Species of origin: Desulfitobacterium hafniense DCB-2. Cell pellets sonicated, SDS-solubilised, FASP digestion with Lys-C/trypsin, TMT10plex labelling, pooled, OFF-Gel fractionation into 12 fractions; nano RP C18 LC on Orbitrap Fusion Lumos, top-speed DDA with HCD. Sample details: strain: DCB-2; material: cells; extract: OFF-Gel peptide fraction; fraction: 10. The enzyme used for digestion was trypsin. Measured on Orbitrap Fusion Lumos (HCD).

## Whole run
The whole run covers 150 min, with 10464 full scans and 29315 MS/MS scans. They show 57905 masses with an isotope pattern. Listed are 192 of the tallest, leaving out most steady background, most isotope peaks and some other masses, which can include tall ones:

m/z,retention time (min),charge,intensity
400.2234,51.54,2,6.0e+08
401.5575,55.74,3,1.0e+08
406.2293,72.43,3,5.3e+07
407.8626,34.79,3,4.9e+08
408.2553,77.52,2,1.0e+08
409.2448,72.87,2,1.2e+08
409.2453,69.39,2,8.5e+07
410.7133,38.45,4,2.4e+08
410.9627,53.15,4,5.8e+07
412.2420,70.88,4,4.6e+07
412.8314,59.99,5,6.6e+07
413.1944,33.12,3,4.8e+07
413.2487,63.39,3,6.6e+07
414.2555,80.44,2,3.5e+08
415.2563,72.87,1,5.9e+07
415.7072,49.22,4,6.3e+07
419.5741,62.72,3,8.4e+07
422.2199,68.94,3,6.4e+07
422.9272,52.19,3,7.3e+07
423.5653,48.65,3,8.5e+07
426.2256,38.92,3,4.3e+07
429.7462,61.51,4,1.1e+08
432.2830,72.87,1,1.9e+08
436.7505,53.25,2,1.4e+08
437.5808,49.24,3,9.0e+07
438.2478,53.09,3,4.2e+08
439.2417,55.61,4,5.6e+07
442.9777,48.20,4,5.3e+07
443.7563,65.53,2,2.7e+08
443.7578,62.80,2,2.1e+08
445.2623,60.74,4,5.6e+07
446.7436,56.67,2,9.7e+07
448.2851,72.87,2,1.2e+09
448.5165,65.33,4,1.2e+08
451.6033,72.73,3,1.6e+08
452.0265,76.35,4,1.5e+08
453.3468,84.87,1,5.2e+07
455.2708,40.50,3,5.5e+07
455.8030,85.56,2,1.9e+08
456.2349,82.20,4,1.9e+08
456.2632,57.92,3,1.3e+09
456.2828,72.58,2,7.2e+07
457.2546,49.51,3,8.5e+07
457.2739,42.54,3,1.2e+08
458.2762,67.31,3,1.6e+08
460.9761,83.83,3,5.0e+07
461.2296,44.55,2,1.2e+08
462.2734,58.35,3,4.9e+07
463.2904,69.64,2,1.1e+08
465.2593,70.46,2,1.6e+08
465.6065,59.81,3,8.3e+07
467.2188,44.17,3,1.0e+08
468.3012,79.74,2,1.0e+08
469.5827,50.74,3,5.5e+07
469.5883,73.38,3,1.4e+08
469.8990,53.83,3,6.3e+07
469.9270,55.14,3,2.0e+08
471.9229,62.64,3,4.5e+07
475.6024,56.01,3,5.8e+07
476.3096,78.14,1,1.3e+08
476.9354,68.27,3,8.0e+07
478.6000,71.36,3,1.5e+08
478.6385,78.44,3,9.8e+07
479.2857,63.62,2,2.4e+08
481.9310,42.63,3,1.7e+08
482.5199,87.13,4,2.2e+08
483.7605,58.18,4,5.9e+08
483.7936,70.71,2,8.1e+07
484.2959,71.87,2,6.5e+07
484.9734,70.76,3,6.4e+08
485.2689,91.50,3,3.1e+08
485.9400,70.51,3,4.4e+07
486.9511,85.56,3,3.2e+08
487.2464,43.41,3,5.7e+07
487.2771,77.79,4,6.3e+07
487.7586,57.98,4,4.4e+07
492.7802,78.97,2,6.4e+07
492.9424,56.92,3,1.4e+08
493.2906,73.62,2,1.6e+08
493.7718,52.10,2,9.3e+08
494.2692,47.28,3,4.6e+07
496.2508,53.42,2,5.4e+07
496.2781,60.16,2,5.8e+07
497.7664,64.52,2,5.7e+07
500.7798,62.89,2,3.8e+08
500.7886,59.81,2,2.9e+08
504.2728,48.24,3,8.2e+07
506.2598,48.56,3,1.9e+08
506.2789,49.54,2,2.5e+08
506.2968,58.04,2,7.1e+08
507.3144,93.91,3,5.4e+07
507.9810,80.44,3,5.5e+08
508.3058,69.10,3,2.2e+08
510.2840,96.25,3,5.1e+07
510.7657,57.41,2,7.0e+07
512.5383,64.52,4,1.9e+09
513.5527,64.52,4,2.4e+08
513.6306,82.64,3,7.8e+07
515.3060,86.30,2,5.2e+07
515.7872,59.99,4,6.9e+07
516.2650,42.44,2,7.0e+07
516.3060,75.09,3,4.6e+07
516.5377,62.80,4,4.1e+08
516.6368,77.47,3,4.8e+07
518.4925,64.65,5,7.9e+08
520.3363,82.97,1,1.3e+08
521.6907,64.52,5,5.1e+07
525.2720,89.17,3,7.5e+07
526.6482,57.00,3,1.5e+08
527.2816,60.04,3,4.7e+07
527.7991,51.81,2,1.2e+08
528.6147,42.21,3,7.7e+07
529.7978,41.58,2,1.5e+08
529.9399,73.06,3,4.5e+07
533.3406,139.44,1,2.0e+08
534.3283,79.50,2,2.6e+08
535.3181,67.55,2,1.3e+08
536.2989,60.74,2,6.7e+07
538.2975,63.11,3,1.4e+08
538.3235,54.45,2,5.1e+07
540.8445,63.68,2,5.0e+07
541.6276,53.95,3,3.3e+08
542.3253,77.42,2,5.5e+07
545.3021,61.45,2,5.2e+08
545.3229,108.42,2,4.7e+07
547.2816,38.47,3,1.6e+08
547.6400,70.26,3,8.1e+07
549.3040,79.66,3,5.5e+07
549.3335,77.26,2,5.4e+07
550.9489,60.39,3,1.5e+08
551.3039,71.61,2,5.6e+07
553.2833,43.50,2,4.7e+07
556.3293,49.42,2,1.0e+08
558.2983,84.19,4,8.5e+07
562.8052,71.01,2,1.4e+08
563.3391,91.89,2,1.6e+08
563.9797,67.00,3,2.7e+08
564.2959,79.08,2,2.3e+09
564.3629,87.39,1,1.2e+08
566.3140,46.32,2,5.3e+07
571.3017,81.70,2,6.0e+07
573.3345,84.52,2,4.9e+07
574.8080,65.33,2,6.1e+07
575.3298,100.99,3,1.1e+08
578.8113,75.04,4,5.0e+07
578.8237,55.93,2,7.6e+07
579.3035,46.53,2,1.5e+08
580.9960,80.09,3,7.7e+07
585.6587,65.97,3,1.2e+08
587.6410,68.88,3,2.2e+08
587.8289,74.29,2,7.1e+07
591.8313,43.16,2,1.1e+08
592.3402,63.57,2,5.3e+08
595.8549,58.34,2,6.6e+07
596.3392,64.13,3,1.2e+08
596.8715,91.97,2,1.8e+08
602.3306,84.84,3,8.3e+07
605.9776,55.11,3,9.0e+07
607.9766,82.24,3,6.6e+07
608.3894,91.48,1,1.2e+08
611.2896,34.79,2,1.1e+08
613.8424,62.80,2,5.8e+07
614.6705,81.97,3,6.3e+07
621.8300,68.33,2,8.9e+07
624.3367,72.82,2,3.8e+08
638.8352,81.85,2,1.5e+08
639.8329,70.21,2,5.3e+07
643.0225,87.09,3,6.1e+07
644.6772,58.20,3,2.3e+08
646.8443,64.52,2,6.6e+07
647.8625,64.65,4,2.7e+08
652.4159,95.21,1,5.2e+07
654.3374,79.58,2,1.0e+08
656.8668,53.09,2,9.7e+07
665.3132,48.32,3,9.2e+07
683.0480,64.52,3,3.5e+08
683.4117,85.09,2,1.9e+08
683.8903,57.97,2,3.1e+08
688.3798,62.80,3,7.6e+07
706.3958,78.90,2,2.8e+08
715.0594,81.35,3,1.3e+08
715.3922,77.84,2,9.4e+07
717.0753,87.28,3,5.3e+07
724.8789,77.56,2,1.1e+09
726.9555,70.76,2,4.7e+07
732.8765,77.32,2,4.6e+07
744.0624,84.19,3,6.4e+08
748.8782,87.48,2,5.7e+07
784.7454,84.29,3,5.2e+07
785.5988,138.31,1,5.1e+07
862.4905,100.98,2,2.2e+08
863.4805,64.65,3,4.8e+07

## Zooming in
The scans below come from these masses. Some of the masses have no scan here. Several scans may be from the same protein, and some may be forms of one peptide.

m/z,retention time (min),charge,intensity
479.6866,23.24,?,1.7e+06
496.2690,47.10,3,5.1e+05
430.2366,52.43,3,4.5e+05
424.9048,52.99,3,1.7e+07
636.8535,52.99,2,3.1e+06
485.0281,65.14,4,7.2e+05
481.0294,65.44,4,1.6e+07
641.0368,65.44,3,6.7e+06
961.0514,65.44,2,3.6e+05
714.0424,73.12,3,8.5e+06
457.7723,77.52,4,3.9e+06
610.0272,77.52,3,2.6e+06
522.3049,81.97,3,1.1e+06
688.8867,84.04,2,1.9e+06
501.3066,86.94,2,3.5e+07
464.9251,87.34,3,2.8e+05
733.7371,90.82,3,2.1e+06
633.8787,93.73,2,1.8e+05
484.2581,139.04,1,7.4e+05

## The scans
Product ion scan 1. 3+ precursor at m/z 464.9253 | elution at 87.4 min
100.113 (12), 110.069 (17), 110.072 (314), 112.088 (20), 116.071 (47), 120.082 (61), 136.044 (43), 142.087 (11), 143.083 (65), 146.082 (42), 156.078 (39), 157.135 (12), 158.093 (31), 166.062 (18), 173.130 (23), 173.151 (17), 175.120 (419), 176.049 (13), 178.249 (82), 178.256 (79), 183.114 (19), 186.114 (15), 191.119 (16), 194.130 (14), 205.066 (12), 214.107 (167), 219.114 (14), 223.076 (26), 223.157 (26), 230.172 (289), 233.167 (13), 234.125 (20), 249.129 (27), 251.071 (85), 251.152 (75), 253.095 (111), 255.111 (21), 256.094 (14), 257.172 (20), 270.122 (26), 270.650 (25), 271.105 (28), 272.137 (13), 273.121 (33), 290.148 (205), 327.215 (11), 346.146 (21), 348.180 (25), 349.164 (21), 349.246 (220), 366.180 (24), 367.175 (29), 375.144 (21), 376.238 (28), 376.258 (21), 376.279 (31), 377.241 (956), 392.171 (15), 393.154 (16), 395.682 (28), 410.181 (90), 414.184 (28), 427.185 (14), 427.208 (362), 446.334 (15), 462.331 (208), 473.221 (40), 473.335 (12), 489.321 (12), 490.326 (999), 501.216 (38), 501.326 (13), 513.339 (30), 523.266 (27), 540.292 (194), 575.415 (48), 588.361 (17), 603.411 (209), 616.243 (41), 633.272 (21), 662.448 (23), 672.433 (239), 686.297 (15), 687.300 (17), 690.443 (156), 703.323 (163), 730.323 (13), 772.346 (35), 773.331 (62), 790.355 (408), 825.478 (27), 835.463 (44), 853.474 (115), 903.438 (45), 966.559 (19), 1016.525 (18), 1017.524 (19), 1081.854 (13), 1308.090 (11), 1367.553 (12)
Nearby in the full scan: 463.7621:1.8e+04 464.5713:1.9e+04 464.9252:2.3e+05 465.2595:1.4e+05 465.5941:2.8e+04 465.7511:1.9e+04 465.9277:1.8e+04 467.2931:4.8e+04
First choice: [TMT6plex]-FLISM[Dioxidation]LHDR
ID confidence: 90%
Other contenders: nothing close
Source protein: Transcriptional regulator, LysR family (Dhaf_0263, B8G0R2)
Peak identities:
* 490.326 = b2
* 377.241 = b1
* 175.120 = y1
* 790.355 = y6
* 427.208 = y3
* 110.072 = imm. H
* 230.172 = cleaved tag
* 672.433 = b4-H2O
* 349.246 = a1
* 603.411 = b3
* 462.331 = a2
* 290.148 = y2
* 540.292 = y4
* 214.107 = y3^2+
* 703.323 = y5
* 690.443 = b4
* 853.474 = b5
* 253.095 = int(HD)
* 410.181 = y3-NH3
* 251.071 = int(SM[Dioxidation])
* 251.152 = int(LH)
* 773.331 = y6-NH3
* 120.082 = imm. F
* 575.415 = a3
* 903.438 = y7
* 835.463 = b5-H2O
* 501.216 = int(SM[Dioxidation]LH)
* 772.346 = y6-H2O
* 273.121 = y2-NH3
* 158.093 = y1-NH3
* 414.184 = int(M[Dioxidation]LH)
* 395.682 = y6^2+
* 825.478 = a5
* 523.266 = y4-NH3
* 223.157 = int(LH-CO)
* 223.076 = int(SM[Dioxidation]-CO)
* 270.650 = y4^2+
* 366.180 = int(LHD)
* 662.448 = a4
* 112.088 = imm. R-NH3
* 966.559 = b6
* 1017.524 = y8 isotope
* 1016.525 = y8
* 686.297 = y5-NH3
* 272.137 = y2-H2O

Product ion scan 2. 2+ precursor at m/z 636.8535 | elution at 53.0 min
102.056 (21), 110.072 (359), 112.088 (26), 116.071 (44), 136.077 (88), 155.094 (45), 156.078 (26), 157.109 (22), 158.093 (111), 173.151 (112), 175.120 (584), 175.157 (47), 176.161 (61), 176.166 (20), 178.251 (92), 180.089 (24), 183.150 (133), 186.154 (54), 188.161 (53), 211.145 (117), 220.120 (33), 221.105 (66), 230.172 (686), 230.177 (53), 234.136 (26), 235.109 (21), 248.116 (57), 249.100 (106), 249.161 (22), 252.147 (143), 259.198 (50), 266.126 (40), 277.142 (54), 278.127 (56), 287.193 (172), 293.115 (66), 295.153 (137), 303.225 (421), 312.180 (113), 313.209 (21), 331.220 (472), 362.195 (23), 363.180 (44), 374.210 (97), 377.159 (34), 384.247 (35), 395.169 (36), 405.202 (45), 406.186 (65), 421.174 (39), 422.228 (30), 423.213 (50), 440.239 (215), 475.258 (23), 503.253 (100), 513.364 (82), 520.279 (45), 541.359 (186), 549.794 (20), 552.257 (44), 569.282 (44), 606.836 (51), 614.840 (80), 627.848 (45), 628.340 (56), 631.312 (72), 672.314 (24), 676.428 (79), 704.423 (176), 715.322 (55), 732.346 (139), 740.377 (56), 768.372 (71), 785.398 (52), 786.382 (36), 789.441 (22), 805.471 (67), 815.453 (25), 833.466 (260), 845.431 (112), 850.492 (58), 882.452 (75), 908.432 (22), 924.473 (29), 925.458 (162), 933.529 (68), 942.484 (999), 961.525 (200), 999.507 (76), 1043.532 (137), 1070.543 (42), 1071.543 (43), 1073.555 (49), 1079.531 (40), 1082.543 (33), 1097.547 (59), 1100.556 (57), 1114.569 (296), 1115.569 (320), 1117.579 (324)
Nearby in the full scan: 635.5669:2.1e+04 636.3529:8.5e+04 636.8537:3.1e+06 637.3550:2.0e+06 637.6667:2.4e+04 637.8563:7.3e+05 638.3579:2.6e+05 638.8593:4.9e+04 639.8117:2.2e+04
First choice: [TMT6plex]-TPLYEQHR
ID confidence: 99%
Other contenders: nothing close
Source protein: Aminomethyltransferase (gcvT, B8FT33)
Peak identities:
* 942.484 = y7
* 230.172 = cleaved tag
* 175.120 = y1
* 331.220 = b1
* 303.225 = a1
* 110.072 = imm. H
* 833.466 = b5
* 440.239 = y3
* 961.525 = b6
* 541.359 = b3
* 704.423 = b4
* 925.458 = y7-NH3
* 732.346 = y5
* 295.153 = y2-NH3
* 183.150 = int(PL-CO)
* 211.145 = int(PL)
* 312.180 = y2
* 845.431 = y6
* 158.093 = y1-NH3
* 503.253 = int(PLYE)
* 374.210 = int(PLY)
* 136.077 = imm. Y
* 513.364 = a3
* 676.428 = a4
* 631.312 = int(PLYEQ)
* 768.372 = int(PLYEQH)
* 933.529 = a6
* 805.471 = a5
* 293.115 = int(YE)
* 628.340 = precursor-NH3^2+
* 715.322 = y5-NH3
* 627.848 = precursor-H2O^2+
* 552.257 = y4-NH3
* 569.282 = y4
* 266.126 = int(QH)
* 421.174 = int(YEQ)
* 395.169 = int(EQH)
* 377.159 = int(EQH-H2O)
* 422.228 = y3-H2O
* 924.473 = y7-H2O
* 112.088 = imm. R-NH3
* 815.453 = b5-H2O
* 157.109 = y1-H2O
* 102.056 = imm. E
* 549.794 = b7^2+

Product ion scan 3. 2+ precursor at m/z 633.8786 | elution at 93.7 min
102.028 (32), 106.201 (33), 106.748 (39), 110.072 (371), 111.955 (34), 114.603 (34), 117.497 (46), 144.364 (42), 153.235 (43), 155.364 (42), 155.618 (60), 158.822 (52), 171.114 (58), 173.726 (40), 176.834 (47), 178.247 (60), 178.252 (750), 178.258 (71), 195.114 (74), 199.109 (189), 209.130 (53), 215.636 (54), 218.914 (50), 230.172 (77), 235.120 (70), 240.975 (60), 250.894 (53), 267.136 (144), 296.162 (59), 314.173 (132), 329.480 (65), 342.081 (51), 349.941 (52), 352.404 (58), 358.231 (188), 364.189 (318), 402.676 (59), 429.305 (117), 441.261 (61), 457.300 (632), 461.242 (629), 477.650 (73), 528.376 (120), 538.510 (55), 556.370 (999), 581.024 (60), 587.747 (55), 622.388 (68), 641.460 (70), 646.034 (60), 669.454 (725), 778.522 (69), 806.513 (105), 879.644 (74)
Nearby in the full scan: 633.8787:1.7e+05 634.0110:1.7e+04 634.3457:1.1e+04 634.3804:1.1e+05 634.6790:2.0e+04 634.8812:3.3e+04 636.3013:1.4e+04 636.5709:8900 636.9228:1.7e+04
First choice: [TMT6plex]-GAVVIHPPTF
ID confidence: 99%
Other contenders: nothing close
Source protein: Histidinol-phosphate aminotransferase (hisC, B8FP20)
Peak identities:
* 556.370 = b4
* 669.454 = b5
* 457.300 = b3
* 461.242 = y4
* 110.072 = imm. H
* 364.189 = y3
* 199.109 = int(PT)
* 358.231 = b2
* 267.136 = y2
* 528.376 = a4
* 429.305 = a3
* 806.513 = b6
* 230.172 = cleaved tag
* 195.114 = int(PP)
* 235.120 = int(HP)
* 641.460 = a5
* 778.522 = a6
* 296.162 = int(PPT)
* 171.114 = int(AV)

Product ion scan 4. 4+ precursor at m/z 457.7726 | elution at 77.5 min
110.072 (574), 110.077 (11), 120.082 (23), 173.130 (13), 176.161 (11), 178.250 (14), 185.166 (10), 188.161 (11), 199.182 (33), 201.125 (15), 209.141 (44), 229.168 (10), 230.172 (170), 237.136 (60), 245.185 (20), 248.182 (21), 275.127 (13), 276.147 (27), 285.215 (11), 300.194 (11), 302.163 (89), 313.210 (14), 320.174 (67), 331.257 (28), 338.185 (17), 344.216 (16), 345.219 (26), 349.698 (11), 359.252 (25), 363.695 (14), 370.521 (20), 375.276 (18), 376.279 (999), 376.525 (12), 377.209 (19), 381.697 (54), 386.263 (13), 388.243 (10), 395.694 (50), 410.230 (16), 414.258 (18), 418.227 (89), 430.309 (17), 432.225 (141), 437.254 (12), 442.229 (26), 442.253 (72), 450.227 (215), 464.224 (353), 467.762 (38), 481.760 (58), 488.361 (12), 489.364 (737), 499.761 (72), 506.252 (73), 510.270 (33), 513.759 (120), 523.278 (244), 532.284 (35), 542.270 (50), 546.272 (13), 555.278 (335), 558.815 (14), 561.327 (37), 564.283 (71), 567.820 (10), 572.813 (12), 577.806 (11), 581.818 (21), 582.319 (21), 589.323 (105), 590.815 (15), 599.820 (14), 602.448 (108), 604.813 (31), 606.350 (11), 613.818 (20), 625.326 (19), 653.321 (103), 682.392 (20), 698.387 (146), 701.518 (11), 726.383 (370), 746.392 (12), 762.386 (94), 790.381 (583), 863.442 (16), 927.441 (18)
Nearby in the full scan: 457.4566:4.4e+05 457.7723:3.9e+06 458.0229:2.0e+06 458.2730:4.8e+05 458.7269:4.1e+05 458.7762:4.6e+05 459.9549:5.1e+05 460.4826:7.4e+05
First choice: [TMT6plex]-M[Oxidation]EFHHVTVLLK[TMT6plex]
ID confidence: 99%
Other contenders: nothing close
Source protein: Ribosomal RNA small subunit methyltransferase H (rsmH, B8FT64)
Peak identities:
* 376.279 = y1
* 489.364 = y2
* 790.381 = b4
* 110.072 = imm. H
* 726.383 = b4-CH4SO
* 464.224 = b5^2+
* 555.278 = b7-H2O^2+
* 230.172 = cleaved tag
* 513.759 = b6^2+
* 602.448 = y3
* 589.323 = b3-CH4SO
* 653.321 = b3
* 762.386 = a4
* 506.252 = b2
* 442.253 = b2-CH4SO
* 564.283 = b7^2+
* 320.174 = int(HVT-H2O)
* 237.136 = int(HV)
* 395.694 = b4^2+
* 209.141 = int(HV-CO)
* 604.813 = b8-H2O^2+
* 359.252 = y1-NH3
* 120.082 = imm. F
* 613.818 = b8^2+
* 245.185 = y2^2+
* 377.209 = b1
* 625.326 = a3
* 927.441 = b5
* 338.185 = int(HVT)
* 863.442 = b5-CH4SO
* 201.125 = int(VT)
* 173.130 = int(VT-CO)
* 275.127 = int(HH)
* 437.254 = int(HVTV)
* 376.525 = b7^3+
* 300.194 = int(VTV)
* 701.518 = y4

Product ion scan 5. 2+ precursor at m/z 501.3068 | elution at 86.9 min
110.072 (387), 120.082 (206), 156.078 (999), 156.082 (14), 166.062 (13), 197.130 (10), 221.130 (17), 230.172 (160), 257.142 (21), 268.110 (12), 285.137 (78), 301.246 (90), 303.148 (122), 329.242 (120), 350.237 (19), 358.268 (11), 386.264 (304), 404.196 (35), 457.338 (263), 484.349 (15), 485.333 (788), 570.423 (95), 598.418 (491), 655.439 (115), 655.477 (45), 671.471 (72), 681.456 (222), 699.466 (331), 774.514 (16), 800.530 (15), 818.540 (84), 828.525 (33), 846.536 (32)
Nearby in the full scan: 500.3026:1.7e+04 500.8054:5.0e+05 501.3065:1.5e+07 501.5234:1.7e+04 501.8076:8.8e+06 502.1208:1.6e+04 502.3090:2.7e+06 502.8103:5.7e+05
First choice: [TMT6plex]-VGVITFH
ID confidence: 99%
Other contenders: nothing close
Source protein: Ribosomal RNA small subunit methyltransferase H (rsmH, B8FT64)
Peak identities:
* 156.078 = y1
* 485.333 = b3
* 598.418 = b4
* 110.072 = imm. H
* 699.466 = b5
* 386.264 = b2
* 457.338 = a3
* 681.456 = b5-H2O
* 120.082 = imm. F
* 230.172 = cleaved tag
* 303.148 = y2
* 329.242 = b1
* 570.423 = a4
* 301.246 = a1
* 818.540 = a6
* 285.137 = y2-H2O
* 671.471 = a5
* 404.196 = y3
* 828.525 = b6-H2O
* 846.536 = b6
* 358.268 = a2

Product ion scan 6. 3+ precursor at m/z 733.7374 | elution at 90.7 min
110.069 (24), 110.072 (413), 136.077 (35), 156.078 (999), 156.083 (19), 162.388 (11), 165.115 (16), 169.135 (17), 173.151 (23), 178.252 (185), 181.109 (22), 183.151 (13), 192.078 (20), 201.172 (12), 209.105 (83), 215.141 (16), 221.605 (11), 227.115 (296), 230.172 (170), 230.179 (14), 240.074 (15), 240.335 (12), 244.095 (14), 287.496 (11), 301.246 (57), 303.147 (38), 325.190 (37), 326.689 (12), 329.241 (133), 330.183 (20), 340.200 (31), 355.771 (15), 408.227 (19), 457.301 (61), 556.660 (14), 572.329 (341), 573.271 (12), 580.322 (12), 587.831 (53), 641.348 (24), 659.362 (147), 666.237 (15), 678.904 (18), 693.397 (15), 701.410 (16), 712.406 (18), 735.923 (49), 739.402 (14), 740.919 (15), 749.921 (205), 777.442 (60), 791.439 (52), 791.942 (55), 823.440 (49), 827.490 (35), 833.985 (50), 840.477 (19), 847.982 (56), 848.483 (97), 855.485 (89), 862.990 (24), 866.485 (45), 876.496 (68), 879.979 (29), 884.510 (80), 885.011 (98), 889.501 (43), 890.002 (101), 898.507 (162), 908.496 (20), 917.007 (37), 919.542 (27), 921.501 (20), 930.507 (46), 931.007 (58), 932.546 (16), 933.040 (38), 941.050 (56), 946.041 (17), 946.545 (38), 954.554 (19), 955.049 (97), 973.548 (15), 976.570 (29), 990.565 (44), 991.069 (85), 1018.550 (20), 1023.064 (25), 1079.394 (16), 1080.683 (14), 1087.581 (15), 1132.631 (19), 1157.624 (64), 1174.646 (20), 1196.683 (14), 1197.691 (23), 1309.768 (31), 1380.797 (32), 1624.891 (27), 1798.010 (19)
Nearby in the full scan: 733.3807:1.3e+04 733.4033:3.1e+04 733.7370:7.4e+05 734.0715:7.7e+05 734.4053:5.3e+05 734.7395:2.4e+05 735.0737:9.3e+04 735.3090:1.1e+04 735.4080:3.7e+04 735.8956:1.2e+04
First choice: [TMT6plex]-VQDSPVYRPLNM[Oxidation]LTLAH
ID confidence: 99%
Other contenders: nothing close
Source protein: Transcriptional regulator, LysR family (Dhaf_0263, B8G0R2)
Peak identities:
* 156.078 = y1
* 110.072 = imm. H
* 572.329 = b3
* 227.115 = y2
* 749.921 = b11^2+
* 230.172 = cleaved tag
* 659.362 = b4
* 329.241 = b1
* 855.485 = b6
* 209.105 = y2-H2O
* 1157.624 = b8-NH3
* 457.301 = b2
* 931.007 = b14^2+ isotope
* 301.246 = a1
* 587.831 = b8^2+
* 823.440 = b12^2+
* 930.507 = b14^2+
* 325.190 = int(PLN)
* 827.490 = a6
* 136.077 = imm. Y
* 340.200 = y3
* 879.979 = b13^2+
* 641.348 = b4-H2O
* 1174.646 = b8
* 921.501 = b14-H2O^2+
* 1018.550 = b7
* 712.406 = precursor-CH4SO^3+
* 215.141 = int(LT)
* 740.919 = b11-H2O^2+
* 244.095 = int(QD)

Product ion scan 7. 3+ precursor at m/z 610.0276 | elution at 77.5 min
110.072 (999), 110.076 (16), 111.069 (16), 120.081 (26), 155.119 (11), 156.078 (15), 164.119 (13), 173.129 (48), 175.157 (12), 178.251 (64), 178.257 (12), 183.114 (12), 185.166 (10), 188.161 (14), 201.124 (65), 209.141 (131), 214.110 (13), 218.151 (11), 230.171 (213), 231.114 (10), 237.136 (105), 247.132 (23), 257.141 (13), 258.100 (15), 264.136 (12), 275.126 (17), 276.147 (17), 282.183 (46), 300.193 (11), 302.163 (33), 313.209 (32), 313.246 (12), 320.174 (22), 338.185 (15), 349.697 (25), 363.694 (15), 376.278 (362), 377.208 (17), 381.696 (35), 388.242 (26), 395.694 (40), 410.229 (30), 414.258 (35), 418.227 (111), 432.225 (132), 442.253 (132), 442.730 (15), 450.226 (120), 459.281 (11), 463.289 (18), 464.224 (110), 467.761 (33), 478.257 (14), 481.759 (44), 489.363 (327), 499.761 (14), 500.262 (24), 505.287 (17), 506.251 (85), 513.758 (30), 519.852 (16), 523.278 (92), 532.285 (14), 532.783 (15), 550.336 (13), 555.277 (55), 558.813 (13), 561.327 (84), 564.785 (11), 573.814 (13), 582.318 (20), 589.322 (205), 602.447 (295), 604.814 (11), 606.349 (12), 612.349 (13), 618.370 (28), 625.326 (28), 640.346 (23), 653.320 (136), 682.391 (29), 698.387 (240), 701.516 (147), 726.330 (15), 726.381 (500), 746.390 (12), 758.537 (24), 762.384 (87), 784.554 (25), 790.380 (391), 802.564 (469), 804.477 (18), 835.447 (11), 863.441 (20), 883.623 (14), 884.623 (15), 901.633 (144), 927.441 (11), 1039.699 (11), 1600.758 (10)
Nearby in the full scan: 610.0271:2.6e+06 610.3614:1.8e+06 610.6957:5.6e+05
The same neutral mass as scan 4, in a different charge state and at about the same time. Recurring here: scan 4's b4^2+, b5, b5^2+, b6^2+, y1, y2, y3 and y4.
First choice: [TMT6plex]-M[Oxidation]EFHHVTVLLK[TMT6plex]
ID confidence: 99%
Other contenders: nothing close
Source protein: Ribosomal RNA small subunit methyltransferase H (rsmH, B8FT64)
Peak identities:
* 110.072 = imm. H
* 726.381 = b4-CH4SO
* 802.564 = y5
* 790.380 = b4
* 376.278 = y1
* 489.363 = y2
* 602.447 = y3
* 230.171 = cleaved tag
* 589.322 = b3-CH4SO
* 701.516 = y4
* 901.633 = y6
* 653.320 = b3
* 442.253 = b2-CH4SO
* 209.141 = int(HV-CO)
* 464.224 = b5^2+
* 237.136 = int(HV)
* 762.384 = a4
* 506.251 = b2
* 201.124 = int(VT)
* 555.277 = b7-H2O^2+
* 173.129 = int(VT-CO)
* 282.183 = int(VTV-H2O)
* 395.694 = b4^2+
* 513.758 = b6^2+
* 625.326 = a3
* 120.081 = imm. F
* 784.554 = y5-H2O
* 247.132 = int(HH-CO)
* 320.174 = int(HVT-H2O)
* 863.441 = b5-CH4SO
* 377.208 = b1
* 275.126 = int(HH)
* 519.852 = y7^2+
* 338.185 = int(HVT)
* 884.623 = y6-H2O isotope
* 478.257 = a2
* 883.623 = y6-H2O
* 183.114 = int(VT-H2O)
* 927.441 = b5
* 604.814 = b8-H2O^2+
* 300.193 = int(VTV)

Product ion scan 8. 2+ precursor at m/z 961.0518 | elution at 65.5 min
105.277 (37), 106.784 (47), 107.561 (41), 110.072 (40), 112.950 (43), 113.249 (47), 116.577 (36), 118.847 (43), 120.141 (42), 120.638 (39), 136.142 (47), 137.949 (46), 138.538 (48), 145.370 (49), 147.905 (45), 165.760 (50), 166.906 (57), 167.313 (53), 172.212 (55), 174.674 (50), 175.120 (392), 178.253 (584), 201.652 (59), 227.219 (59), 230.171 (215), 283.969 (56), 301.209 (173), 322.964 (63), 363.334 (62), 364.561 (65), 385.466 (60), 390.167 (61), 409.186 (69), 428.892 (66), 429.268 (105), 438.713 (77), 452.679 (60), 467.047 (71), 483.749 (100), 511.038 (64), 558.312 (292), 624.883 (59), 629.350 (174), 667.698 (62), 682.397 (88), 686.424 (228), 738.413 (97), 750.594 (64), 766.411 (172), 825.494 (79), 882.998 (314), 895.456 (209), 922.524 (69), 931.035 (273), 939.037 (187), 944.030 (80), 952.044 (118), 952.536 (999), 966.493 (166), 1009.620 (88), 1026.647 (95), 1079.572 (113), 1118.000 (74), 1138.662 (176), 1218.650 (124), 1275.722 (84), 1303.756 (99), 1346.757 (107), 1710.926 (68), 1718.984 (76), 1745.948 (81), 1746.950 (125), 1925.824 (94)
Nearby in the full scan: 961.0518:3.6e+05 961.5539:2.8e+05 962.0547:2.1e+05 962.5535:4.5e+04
First choice: [TMT6plex]-AQEAHEAIRPTSILR
ID confidence: 99%
Other contenders: nothing close
Source protein: DNA topoisomerase 1 (topA, B8FRH3)
Peak identities:
* 952.536 = precursor-NH3^2+
* 175.120 = y1
* 558.312 = b3
* 686.424 = y6
* 230.171 = cleaved tag
* 895.456 = b6
* 1138.662 = y10-NH3
* 629.350 = b4
* 301.209 = b1
* 766.411 = b5
* 966.493 = b7
* 1218.650 = b9-NH3
* 952.044 = precursor-H2O^2+
* 1079.572 = b8
* 1346.757 = y12-NH3
* 429.268 = b2
* 483.749 = b7^2+
* 738.413 = y13-NH3^2+
* 1026.647 = y9
* 1009.620 = y9-NH3
* 682.397 = y12^2+
* 1275.722 = y11-NH3
* 825.494 = y7-NH3
* 409.186 = int(AHEA)
* 110.072 = imm. H

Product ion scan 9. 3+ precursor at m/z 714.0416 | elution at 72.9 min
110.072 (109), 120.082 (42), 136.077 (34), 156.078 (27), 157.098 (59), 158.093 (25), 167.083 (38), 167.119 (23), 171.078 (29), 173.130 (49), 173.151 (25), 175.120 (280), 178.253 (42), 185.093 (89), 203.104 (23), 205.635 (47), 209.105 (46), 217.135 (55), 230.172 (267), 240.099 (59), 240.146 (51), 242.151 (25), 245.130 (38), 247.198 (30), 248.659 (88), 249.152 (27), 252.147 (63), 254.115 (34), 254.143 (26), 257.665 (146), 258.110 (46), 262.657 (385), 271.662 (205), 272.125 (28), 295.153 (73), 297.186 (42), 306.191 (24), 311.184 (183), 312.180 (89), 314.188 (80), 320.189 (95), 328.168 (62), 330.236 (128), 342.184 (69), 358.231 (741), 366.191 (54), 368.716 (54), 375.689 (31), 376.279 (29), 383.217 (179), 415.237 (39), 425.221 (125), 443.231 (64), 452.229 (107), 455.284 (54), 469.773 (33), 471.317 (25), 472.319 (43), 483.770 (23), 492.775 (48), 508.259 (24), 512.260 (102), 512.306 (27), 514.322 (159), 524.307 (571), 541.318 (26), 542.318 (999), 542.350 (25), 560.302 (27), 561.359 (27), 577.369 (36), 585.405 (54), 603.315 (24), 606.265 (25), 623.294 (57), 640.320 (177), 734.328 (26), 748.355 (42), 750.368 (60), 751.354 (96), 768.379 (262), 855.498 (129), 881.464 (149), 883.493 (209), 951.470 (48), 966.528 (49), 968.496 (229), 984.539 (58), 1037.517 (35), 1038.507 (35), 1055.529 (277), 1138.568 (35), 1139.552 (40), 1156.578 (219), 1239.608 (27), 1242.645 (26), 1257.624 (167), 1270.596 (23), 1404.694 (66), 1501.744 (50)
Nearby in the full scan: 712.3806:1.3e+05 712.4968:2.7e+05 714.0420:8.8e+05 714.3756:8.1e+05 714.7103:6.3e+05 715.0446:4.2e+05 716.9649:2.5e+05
First choice: [TMT6plex]-QPSPPFTTSSLQQEAHR
ID confidence: 99%
Other contenders: nothing close
Source protein: DNA topoisomerase 1 (topA, B8FRH3)
Peak identities:
* 542.318 = b3
* 358.231 = b1
* 524.307 = b3-H2O
* 175.120 = y1
* 1055.529 = y9
* 230.172 = cleaved tag
* 768.379 = y6
* 968.496 = y8
* 1156.578 = y10
* 883.493 = b6
* 383.217 = y3
* 640.320 = y5
* 1257.624 = y11
* 514.322 = a3
* 881.464 = y7
* 855.498 = a6
* 330.236 = a1
* 110.072 = imm. H
* 512.260 = y4
* 751.354 = y6-NH3
* 312.180 = y2
* 185.093 = int(PS)
* 295.153 = y2-NH3
* 342.184 = int(PPF)
* 1404.694 = y12
* 443.231 = int(PPFT)
* 750.368 = y6-H2O
* 157.098 = int(PS-CO)
* 240.099 = int(QE-H2O)
* 984.539 = b7
* 623.294 = y5-NH3
* 217.135 = int(PF-CO)
* 366.191 = y3-NH3
* 455.284 = b2
* 1501.744 = y13
* 966.528 = b7-H2O
* 951.470 = y8-NH3
* 258.110 = int(QE)
* 209.105 = int(AH)
* 120.082 = imm. F
* 1139.552 = y10-NH3
* 245.130 = int(PF)
* 167.083 = int(PS-H2O)
* 1138.568 = y10-H2O
* 1038.507 = y9-NH3
* 1037.517 = y9-H2O
* 375.689 = y6-H2O^2+
* 1239.608 = y11-H2O
* 158.093 = y1-NH3
* 242.151 = int(LQ)
* 203.104 = int(TT)

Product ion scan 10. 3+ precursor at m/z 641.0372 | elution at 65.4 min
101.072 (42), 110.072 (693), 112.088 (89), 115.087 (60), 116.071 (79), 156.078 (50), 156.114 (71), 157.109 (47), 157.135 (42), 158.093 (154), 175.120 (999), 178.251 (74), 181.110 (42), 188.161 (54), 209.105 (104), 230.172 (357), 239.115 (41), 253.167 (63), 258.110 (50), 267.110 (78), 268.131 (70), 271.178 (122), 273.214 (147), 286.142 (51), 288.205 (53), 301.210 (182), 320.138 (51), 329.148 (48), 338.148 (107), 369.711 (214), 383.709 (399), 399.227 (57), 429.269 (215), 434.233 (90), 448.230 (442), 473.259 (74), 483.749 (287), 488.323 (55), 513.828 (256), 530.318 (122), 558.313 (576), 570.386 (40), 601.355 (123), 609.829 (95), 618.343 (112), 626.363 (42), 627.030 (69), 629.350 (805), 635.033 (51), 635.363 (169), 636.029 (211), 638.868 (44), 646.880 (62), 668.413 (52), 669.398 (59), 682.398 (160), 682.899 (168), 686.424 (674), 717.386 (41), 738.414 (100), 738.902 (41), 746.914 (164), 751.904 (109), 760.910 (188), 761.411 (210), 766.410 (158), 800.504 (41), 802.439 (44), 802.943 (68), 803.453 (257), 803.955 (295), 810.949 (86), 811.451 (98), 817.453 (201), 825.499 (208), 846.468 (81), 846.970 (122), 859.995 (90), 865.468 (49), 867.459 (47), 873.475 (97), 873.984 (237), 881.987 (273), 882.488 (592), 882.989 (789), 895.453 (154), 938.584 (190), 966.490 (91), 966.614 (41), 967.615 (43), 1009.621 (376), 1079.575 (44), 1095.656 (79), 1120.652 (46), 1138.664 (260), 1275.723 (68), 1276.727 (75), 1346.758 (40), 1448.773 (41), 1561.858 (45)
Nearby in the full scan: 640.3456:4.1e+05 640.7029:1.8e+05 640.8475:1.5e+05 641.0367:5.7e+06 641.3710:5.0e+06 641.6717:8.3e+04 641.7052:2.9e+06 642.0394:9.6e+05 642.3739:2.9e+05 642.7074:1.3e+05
Same neutral mass as scan 8, in a different charge state and at about the same time. The peaks in common include that scan's b5, b6, b7, b7^2+, b8, y1, y6 and y12^2+.
First choice: [TMT6plex]-AQEAHEAIRPTSILR
ID confidence: 99%
Other contenders: nothing close
Source protein: DNA topoisomerase 1 (topA, B8FRH3)
Peak identities:
* 175.120 = y1
* 629.350 = b4
* 110.072 = imm. H
* 686.424 = y6
* 558.313 = b3
* 448.230 = b6^2+
* 383.709 = b5^2+
* 1009.621 = y9-NH3
* 230.172 = cleaved tag
* 483.749 = b7^2+
* 1138.664 = y10-NH3
* 513.828 = y9^2+
* 429.269 = b2
* 761.411 = b12^2+ isotope
* 825.499 = y7-NH3
* 817.453 = b13^2+
* 938.584 = y8-NH3
* 760.910 = b12^2+
* 301.210 = b1
* 635.363 = precursor-NH3^3+
* 682.899 = y12^2+ isotope
* 746.914 = y13^2+
* 682.398 = y12^2+
* 766.410 = b5
* 158.093 = y1-NH3
* 895.453 = b6
* 273.214 = a1
* 601.355 = a4
* 530.318 = a3
* 271.178 = y2-NH3
* 618.343 = b9^2+
* 751.904 = b12-H2O^2+
* 338.148 = int(EAH)
* 209.105 = int(AH)
* 738.414 = y13-NH3^2+
* 811.451 = y14^2+ isotope
* 609.829 = b9-NH3^2+
* 966.490 = b7
* 112.088 = imm. R-NH3
* 810.949 = y14^2+
* 267.110 = int(HE)
* 1276.727 = y11-NH3 isotope
* 268.131 = int(PTS-H2O)
* 802.943 = y14-NH3^2+ isotope
* 1275.723 = y11-NH3
* 646.880 = y11^2+
* 669.398 = y6-NH3
* 399.227 = int(PTSI)
* 488.323 = y4
* 288.205 = y2
* 668.413 = y6-H2O
* 286.142 = int(PTS)
* 635.033 = precursor-H2O^3+
* 320.138 = int(EAH-H2O)
* 258.110 = int(QE)
* 329.148 = int(QEA)
* 157.109 = y1-H2O
* 867.459 = a6
* 802.439 = y14-NH3^2+
* 1079.575 = b8
* 181.110 = int(AH-CO)
* 101.072 = imm. Q
* 717.386 = b11^2+
* 239.115 = int(HE-CO)
* 1346.758 = y12-NH3

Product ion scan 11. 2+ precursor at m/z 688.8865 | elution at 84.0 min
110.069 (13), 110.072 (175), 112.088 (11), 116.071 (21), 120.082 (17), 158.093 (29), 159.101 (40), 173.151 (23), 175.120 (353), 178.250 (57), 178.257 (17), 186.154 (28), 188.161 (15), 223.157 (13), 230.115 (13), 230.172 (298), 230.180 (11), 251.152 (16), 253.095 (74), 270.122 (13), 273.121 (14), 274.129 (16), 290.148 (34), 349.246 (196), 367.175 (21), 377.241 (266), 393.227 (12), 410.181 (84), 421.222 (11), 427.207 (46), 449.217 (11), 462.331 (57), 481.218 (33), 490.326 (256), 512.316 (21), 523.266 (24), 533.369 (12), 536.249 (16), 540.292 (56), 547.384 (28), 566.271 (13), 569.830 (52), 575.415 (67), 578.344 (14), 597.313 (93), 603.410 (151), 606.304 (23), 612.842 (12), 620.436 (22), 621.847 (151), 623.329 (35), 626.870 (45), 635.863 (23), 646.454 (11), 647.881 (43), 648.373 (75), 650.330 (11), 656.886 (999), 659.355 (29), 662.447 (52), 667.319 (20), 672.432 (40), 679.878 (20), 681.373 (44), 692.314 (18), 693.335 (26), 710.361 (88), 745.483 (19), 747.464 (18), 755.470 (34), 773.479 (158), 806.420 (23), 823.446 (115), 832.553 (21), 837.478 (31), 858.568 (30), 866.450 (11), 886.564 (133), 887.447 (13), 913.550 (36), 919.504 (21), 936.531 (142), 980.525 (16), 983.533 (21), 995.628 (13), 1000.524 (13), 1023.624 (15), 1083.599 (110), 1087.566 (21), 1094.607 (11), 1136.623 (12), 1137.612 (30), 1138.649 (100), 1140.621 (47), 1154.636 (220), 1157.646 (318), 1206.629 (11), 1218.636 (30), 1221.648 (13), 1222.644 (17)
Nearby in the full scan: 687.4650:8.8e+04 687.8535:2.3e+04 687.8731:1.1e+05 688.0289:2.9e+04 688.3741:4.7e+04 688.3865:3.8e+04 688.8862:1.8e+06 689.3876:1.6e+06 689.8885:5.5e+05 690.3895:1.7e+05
Compared with scan 1, the neutral mass is about 16.00 Da lighter. Recurring here: that scan's b1, b2, b3, y1, y2, y3 and y4. Shifted by that mass: that scan's b5 to 837.478, y7 to 887.447, y8 to 1000.524.
First choice: [TMT6plex]-FLISM[Oxidation]LHDR
ID confidence: 99%
Other contenders: nothing close
Source protein: Transcriptional regulator, LysR family (Dhaf_0263, B8G0R2)
Peak identities:
* 656.886 = precursor-CH4SO^2+
* 175.120 = y1
* 230.172 = cleaved tag
* 377.241 = b1
* 490.326 = b2
* 349.246 = a1
* 110.072 = imm. H
* 773.479 = b5-CH4SO
* 603.410 = b3
* 936.531 = y8-CH4SO
* 886.564 = b6-CH4SO
* 823.446 = y7-CH4SO
* 1138.649 = b8-CH4SO
* 710.361 = y6-CH4SO
* 410.181 = y3-NH3
* 575.415 = a3
* 462.331 = a2
* 540.292 = y4
* 427.207 = y3
* 672.432 = b4-H2O
* 623.329 = y5-CH4SO
* 290.148 = y2
* 837.478 = b5
* 158.093 = y1-NH3
* 523.266 = y4-NH3
* 679.878 = precursor-H2O^2+
* 120.082 = imm. F
* 1023.624 = b7-CH4SO
* 273.121 = y2-NH3
* 887.447 = y7
* 1000.524 = y8
* 112.088 = imm. R-NH3

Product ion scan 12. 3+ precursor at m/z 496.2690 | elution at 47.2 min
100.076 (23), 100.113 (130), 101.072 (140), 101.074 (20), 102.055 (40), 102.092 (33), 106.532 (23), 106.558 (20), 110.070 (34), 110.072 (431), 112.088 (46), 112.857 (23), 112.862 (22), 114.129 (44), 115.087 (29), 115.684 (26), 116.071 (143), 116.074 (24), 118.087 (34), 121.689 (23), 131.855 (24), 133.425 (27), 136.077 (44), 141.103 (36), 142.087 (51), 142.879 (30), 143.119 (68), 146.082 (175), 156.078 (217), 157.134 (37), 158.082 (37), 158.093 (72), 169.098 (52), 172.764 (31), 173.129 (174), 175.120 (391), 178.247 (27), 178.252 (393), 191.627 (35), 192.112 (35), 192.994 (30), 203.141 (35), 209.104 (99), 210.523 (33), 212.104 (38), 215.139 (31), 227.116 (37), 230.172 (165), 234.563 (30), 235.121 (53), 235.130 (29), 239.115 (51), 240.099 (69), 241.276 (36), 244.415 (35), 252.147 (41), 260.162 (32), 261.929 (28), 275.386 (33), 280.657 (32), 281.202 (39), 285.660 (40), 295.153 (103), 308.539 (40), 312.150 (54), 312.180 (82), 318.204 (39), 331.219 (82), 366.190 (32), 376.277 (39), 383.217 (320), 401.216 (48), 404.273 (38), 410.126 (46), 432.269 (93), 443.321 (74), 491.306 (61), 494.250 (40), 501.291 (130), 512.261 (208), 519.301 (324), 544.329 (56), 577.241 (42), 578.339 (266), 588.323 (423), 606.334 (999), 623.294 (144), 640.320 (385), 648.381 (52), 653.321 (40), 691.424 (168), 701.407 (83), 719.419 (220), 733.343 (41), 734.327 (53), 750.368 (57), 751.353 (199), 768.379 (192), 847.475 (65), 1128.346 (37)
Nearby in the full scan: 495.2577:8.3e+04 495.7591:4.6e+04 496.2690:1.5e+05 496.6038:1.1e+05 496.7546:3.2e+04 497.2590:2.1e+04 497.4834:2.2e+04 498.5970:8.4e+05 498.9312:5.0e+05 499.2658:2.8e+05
Compared with scan 9, the neutral mass is about 653.32 Da lighter. Shared peaks include scan 9's y1, y2, y3, y4, y5 and y6. Moved by the same mass: scan 9's b7 to 331.219 (b1 here).
First choice: [TMT6plex]-TTSSLQQEAHR
ID confidence: 99%
Other contenders: nothing close
Source protein: DNA topoisomerase 1 (topA, B8FRH3)
Peak identities:
* 606.334 = b4
* 110.072 = imm. H
* 588.323 = b4-H2O
* 175.120 = y1
* 640.320 = y5
* 519.301 = b3
* 383.217 = y3
* 578.339 = a4
* 719.419 = b5
* 512.261 = y4
* 751.353 = y6-NH3
* 768.379 = y6
* 691.424 = a5
* 230.172 = cleaved tag
* 623.294 = y5-NH3
* 101.072 = imm. Q
* 501.291 = b3-H2O
* 295.153 = y2-NH3
* 209.104 = int(AH)
* 432.269 = b2
* 701.407 = b5-H2O
* 331.219 = b1
* 312.180 = y2
* 158.093 = y1-NH3
* 847.475 = b6
* 491.306 = a3
* 750.368 = y6-H2O
* 312.150 = y5-NH3^2+
* 112.088 = imm. R-NH3
* 494.250 = y4-H2O
* 102.055 = imm. E
* 404.273 = a2
* 192.112 = y3^2+
* 366.190 = y3-NH3

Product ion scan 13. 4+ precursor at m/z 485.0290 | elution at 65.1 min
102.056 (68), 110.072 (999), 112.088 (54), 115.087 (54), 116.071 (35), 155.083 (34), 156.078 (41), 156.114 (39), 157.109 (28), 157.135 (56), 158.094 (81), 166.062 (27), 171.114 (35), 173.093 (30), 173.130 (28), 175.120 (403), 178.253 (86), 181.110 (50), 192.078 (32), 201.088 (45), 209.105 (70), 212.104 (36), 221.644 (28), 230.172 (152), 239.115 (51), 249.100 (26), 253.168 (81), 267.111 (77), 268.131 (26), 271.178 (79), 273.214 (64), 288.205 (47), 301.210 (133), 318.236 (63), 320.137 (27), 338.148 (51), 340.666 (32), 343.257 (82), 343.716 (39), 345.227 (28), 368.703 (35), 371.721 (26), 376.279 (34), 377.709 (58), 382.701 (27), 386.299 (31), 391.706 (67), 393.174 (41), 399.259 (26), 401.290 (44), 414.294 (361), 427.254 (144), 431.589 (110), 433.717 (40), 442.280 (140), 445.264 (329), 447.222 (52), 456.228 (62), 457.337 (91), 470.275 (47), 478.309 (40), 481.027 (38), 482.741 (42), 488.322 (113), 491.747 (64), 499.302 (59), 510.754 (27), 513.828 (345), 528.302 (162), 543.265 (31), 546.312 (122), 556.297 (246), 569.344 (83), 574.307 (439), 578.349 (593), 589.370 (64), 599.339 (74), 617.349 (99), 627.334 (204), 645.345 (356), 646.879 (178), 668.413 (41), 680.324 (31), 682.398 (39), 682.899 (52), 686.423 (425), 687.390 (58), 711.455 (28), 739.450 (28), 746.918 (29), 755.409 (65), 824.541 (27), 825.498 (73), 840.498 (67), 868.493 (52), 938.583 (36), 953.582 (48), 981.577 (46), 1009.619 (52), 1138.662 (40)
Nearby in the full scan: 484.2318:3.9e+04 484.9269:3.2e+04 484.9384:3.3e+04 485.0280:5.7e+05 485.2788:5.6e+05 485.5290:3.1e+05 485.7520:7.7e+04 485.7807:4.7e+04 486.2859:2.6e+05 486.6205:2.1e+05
First choice: unknown

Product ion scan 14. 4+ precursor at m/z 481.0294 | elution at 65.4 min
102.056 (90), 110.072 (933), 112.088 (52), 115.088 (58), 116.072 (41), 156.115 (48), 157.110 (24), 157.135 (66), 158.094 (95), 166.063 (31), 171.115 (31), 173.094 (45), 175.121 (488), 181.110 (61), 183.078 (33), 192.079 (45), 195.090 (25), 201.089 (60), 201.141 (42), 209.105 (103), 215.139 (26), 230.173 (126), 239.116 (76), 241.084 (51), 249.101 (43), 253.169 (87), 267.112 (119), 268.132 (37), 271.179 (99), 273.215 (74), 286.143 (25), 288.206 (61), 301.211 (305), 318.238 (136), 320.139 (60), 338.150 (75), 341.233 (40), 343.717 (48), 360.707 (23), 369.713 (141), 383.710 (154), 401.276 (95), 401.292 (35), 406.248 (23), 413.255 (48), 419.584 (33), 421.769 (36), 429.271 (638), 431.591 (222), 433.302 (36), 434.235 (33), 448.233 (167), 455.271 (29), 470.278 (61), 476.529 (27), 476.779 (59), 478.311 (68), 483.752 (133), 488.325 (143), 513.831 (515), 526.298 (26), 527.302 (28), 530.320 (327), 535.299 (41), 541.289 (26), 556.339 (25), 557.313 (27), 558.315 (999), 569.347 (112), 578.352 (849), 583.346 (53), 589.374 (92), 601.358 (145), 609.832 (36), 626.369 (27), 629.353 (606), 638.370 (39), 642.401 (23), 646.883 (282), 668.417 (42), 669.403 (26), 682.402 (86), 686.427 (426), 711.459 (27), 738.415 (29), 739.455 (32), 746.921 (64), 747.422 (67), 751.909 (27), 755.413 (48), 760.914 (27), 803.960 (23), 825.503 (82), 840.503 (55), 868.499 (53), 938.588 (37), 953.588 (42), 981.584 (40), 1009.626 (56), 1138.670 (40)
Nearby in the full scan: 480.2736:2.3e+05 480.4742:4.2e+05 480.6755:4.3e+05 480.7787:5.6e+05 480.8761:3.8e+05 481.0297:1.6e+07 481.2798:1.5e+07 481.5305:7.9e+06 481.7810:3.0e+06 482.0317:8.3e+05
The same neutral mass as scan 8, in a different charge state and at about the same time. Shared peaks include scan 8's b1, b2, b3, b4, b7^2+, y1, y6 and y12^2+.
First choice: [TMT6plex]-AQEAHEAIRPTSILR
ID confidence: 99%
Other contenders: nothing close
Source protein: DNA topoisomerase 1 (topA, B8FRH3)
Peak identities:
* 558.315 = b3
* 110.072 = imm. H
* 578.352 = y10^2+
* 429.271 = b2
* 629.353 = b4
* 513.831 = y9^2+
* 175.121 = y1
* 686.427 = y6
* 530.320 = a3
* 301.211 = b1
* 646.883 = y11^2+
* 431.591 = y11^3+
* 448.233 = b6^2+
* 383.710 = b5^2+
* 601.358 = a4
* 488.325 = y4
* 483.752 = b7^2+
* 230.173 = cleaved tag
* 267.112 = int(HE)
* 569.347 = y10-H2O^2+
* 209.105 = int(AH)
* 271.179 = y2-NH3
* 158.094 = y1-NH3
* 401.276 = a2
* 589.374 = y5
* 102.056 = imm. E
* 682.402 = y12^2+
* 825.503 = y7-NH3
* 239.116 = int(HE-CO)
* 338.150 = int(EAH)
* 273.215 = a1
* 478.311 = y8^2+
* 747.422 = y13^2+ isotope
* 746.921 = y13^2+
* 470.278 = int(EAIR)
* 181.110 = int(AH-CO)
* 288.206 = y2
* 320.139 = int(EAH-H2O)
* 201.089 = int(EA)
* 476.779 = precursor-NH3^4+
* 1009.626 = y9-NH3
* 112.088 = imm. R-NH3
* 413.255 = y7-NH3^2+
* 343.717 = y6^2+
* 173.094 = int(EA-CO)
* 249.101 = int(HE-H2O)
* 668.417 = y6-H2O
* 341.233 = int(AIR)
* 1138.670 = y10-NH3
* 638.370 = y11-NH3^2+
* 268.132 = int(PTS-H2O)
* 938.588 = y8-NH3
* 421.769 = y7^2+
* 609.832 = b9-NH3^2+
* 401.292 = y3
* 183.078 = int(EA-H2O)
* 455.271 = y12^3+
* 738.415 = y13-NH3^2+
* 760.914 = b12^2+
* 751.909 = b12-H2O^2+
* 476.529 = precursor-H2O^4+
* 541.289 = b3-NH3
* 669.403 = y6-NH3
* 286.143 = int(PTS)
* 157.110 = y1-H2O

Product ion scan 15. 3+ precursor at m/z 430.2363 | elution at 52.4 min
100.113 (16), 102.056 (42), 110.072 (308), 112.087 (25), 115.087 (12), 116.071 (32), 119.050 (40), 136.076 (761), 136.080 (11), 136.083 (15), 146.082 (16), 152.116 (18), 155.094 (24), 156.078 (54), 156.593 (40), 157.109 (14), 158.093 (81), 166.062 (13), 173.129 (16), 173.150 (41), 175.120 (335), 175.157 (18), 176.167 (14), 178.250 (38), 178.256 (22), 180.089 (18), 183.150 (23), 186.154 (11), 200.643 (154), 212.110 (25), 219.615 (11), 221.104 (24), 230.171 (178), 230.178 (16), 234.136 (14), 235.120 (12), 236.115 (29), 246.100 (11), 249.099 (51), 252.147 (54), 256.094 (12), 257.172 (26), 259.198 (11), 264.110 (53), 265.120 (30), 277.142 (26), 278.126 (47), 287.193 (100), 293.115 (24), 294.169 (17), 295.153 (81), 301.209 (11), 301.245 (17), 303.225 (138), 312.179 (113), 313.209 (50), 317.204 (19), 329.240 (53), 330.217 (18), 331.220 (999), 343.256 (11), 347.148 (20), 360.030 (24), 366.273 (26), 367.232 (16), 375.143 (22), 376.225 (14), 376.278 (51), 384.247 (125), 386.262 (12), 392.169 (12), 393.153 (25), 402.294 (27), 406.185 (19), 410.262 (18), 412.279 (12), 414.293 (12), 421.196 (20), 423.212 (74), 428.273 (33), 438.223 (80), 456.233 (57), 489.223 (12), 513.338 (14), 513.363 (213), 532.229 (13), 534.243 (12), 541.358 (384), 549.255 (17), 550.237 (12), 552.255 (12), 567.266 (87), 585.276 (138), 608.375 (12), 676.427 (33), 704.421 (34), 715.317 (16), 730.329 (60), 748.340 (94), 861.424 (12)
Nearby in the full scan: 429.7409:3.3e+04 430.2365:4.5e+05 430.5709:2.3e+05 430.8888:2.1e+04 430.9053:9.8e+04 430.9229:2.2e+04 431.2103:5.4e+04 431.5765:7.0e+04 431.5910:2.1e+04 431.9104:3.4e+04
First choice: unidentified

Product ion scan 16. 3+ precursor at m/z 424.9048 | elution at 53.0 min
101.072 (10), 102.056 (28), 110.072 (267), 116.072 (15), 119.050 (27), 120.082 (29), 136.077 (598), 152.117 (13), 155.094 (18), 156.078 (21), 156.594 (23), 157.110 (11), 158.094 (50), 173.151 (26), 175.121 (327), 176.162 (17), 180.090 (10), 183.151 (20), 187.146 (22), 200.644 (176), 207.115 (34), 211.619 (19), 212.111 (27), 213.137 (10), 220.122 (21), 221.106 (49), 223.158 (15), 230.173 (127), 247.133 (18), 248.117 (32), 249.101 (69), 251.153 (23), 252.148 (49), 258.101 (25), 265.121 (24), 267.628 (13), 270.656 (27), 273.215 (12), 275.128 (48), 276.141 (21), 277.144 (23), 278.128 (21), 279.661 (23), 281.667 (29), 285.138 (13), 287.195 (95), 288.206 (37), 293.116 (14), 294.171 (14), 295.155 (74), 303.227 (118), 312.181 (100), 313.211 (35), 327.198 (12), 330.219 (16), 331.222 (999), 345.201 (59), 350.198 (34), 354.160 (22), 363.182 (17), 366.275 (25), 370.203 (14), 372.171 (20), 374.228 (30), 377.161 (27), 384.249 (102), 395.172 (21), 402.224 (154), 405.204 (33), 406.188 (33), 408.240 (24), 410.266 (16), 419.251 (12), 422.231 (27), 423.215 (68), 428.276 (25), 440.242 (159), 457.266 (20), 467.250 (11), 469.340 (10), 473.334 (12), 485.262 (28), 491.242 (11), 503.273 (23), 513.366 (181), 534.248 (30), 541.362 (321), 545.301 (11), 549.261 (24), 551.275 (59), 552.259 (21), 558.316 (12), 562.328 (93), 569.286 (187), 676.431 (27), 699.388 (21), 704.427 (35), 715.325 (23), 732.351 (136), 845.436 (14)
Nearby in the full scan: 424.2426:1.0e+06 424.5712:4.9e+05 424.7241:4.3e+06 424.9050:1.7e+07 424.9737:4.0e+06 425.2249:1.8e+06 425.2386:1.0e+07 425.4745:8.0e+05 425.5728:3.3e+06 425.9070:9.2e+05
The same neutral mass as scan 2, at another charge and at about the same time. Recurring here: scan 2's b3, b4, y1, y2, y3, y4, y5 and y6.
First choice: [TMT6plex]-TPLYEQHR
ID confidence: 99%
Other contenders: nothing close
Source protein: Aminomethyltransferase (gcvT, B8FT33)
Peak identities:
* 331.222 = b1
* 136.077 = imm. Y
* 175.121 = y1
* 541.362 = b3
* 110.072 = imm. H
* 569.286 = y4
* 513.366 = a3
* 440.242 = y3
* 732.351 = y5
* 230.173 = cleaved tag
* 303.227 = a1
* 312.181 = y2
* 295.155 = y2-NH3
* 551.275 = y4-H2O
* 158.094 = y1-NH3
* 704.427 = b4
* 102.056 = imm. E
* 676.431 = a4
* 212.111 = y3-NH3^2+
* 377.161 = int(EQH-H2O)
* 422.231 = y3-H2O
* 428.276 = b2
* 265.121 = int(YE-CO)
* 715.325 = y5-NH3
* 156.594 = y2^2+
* 276.141 = y4-H2O^2+
* 395.172 = int(EQH)
* 552.259 = y4-NH3
* 410.266 = b2-H2O
* 293.116 = int(YE)
* 845.436 = y6
* 294.171 = y2-H2O
* 157.110 = y1-H2O
* 101.072 = imm. Q

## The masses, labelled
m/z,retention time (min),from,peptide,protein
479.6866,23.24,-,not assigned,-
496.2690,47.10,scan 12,[TMT6plex]-TTSSLQQEAHR,topA
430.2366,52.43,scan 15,not assigned,-
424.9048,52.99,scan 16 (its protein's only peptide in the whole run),[TMT6plex]-TPLYEQHR,gcvT (rests on one peptide)
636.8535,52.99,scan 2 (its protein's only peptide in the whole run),[TMT6plex]-TPLYEQHR,gcvT (rests on one peptide)
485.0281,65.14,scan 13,not assigned,-
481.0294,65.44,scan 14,[TMT6plex]-AQEAHEAIRPTSILR,topA
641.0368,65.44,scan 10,[TMT6plex]-AQEAHEAIRPTSILR,topA
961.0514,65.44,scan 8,[TMT6plex]-AQEAHEAIRPTSILR,topA
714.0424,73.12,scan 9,[TMT6plex]-QPSPPFTTSSLQQEAHR,topA
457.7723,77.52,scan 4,[TMT6plex]-M[Oxidation]EFHHVTVLLK[TMT6plex],rsmH
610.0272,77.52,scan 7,[TMT6plex]-M[Oxidation]EFHHVTVLLK[TMT6plex],rsmH
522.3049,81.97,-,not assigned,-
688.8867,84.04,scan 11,[TMT6plex]-FLISM[Oxidation]LHDR,"Transcriptional regulator, LysR family (B8G0R2)"
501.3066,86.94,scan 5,[TMT6plex]-VGVITFH,rsmH
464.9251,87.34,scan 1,[TMT6plex]-FLISM[Dioxidation]LHDR,"Transcriptional regulator, LysR family (B8G0R2)"
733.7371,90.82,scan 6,[TMT6plex]-VQDSPVYRPLNM[Oxidation]LTLAH,"Transcriptional regulator, LysR family (B8G0R2)"
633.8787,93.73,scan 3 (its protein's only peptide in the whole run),[TMT6plex]-GAVVIHPPTF,hisC (rests on one peptide)
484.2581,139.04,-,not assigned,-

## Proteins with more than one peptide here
- Scans 1, 6 and 11: 2 peptides of Transcriptional regulator, LysR family (Dhaf_0263, B8G0R2). These scans cover residues 263-279 and 288-296 of its 322 residues.
- Scans 4, 5 and 7: 2 peptides of Ribosomal RNA small subunit methyltransferase H (rsmH, B8FT64). These scans cover residues 1-11 and 237-243 of its 310 residues.
- Scans 8, 9, 10, 12 and 14: 3 peptides of DNA topoisomerase 1 (topA, B8FRH3). These scans cover residues 249-265 and 340-354 of its 696 residues.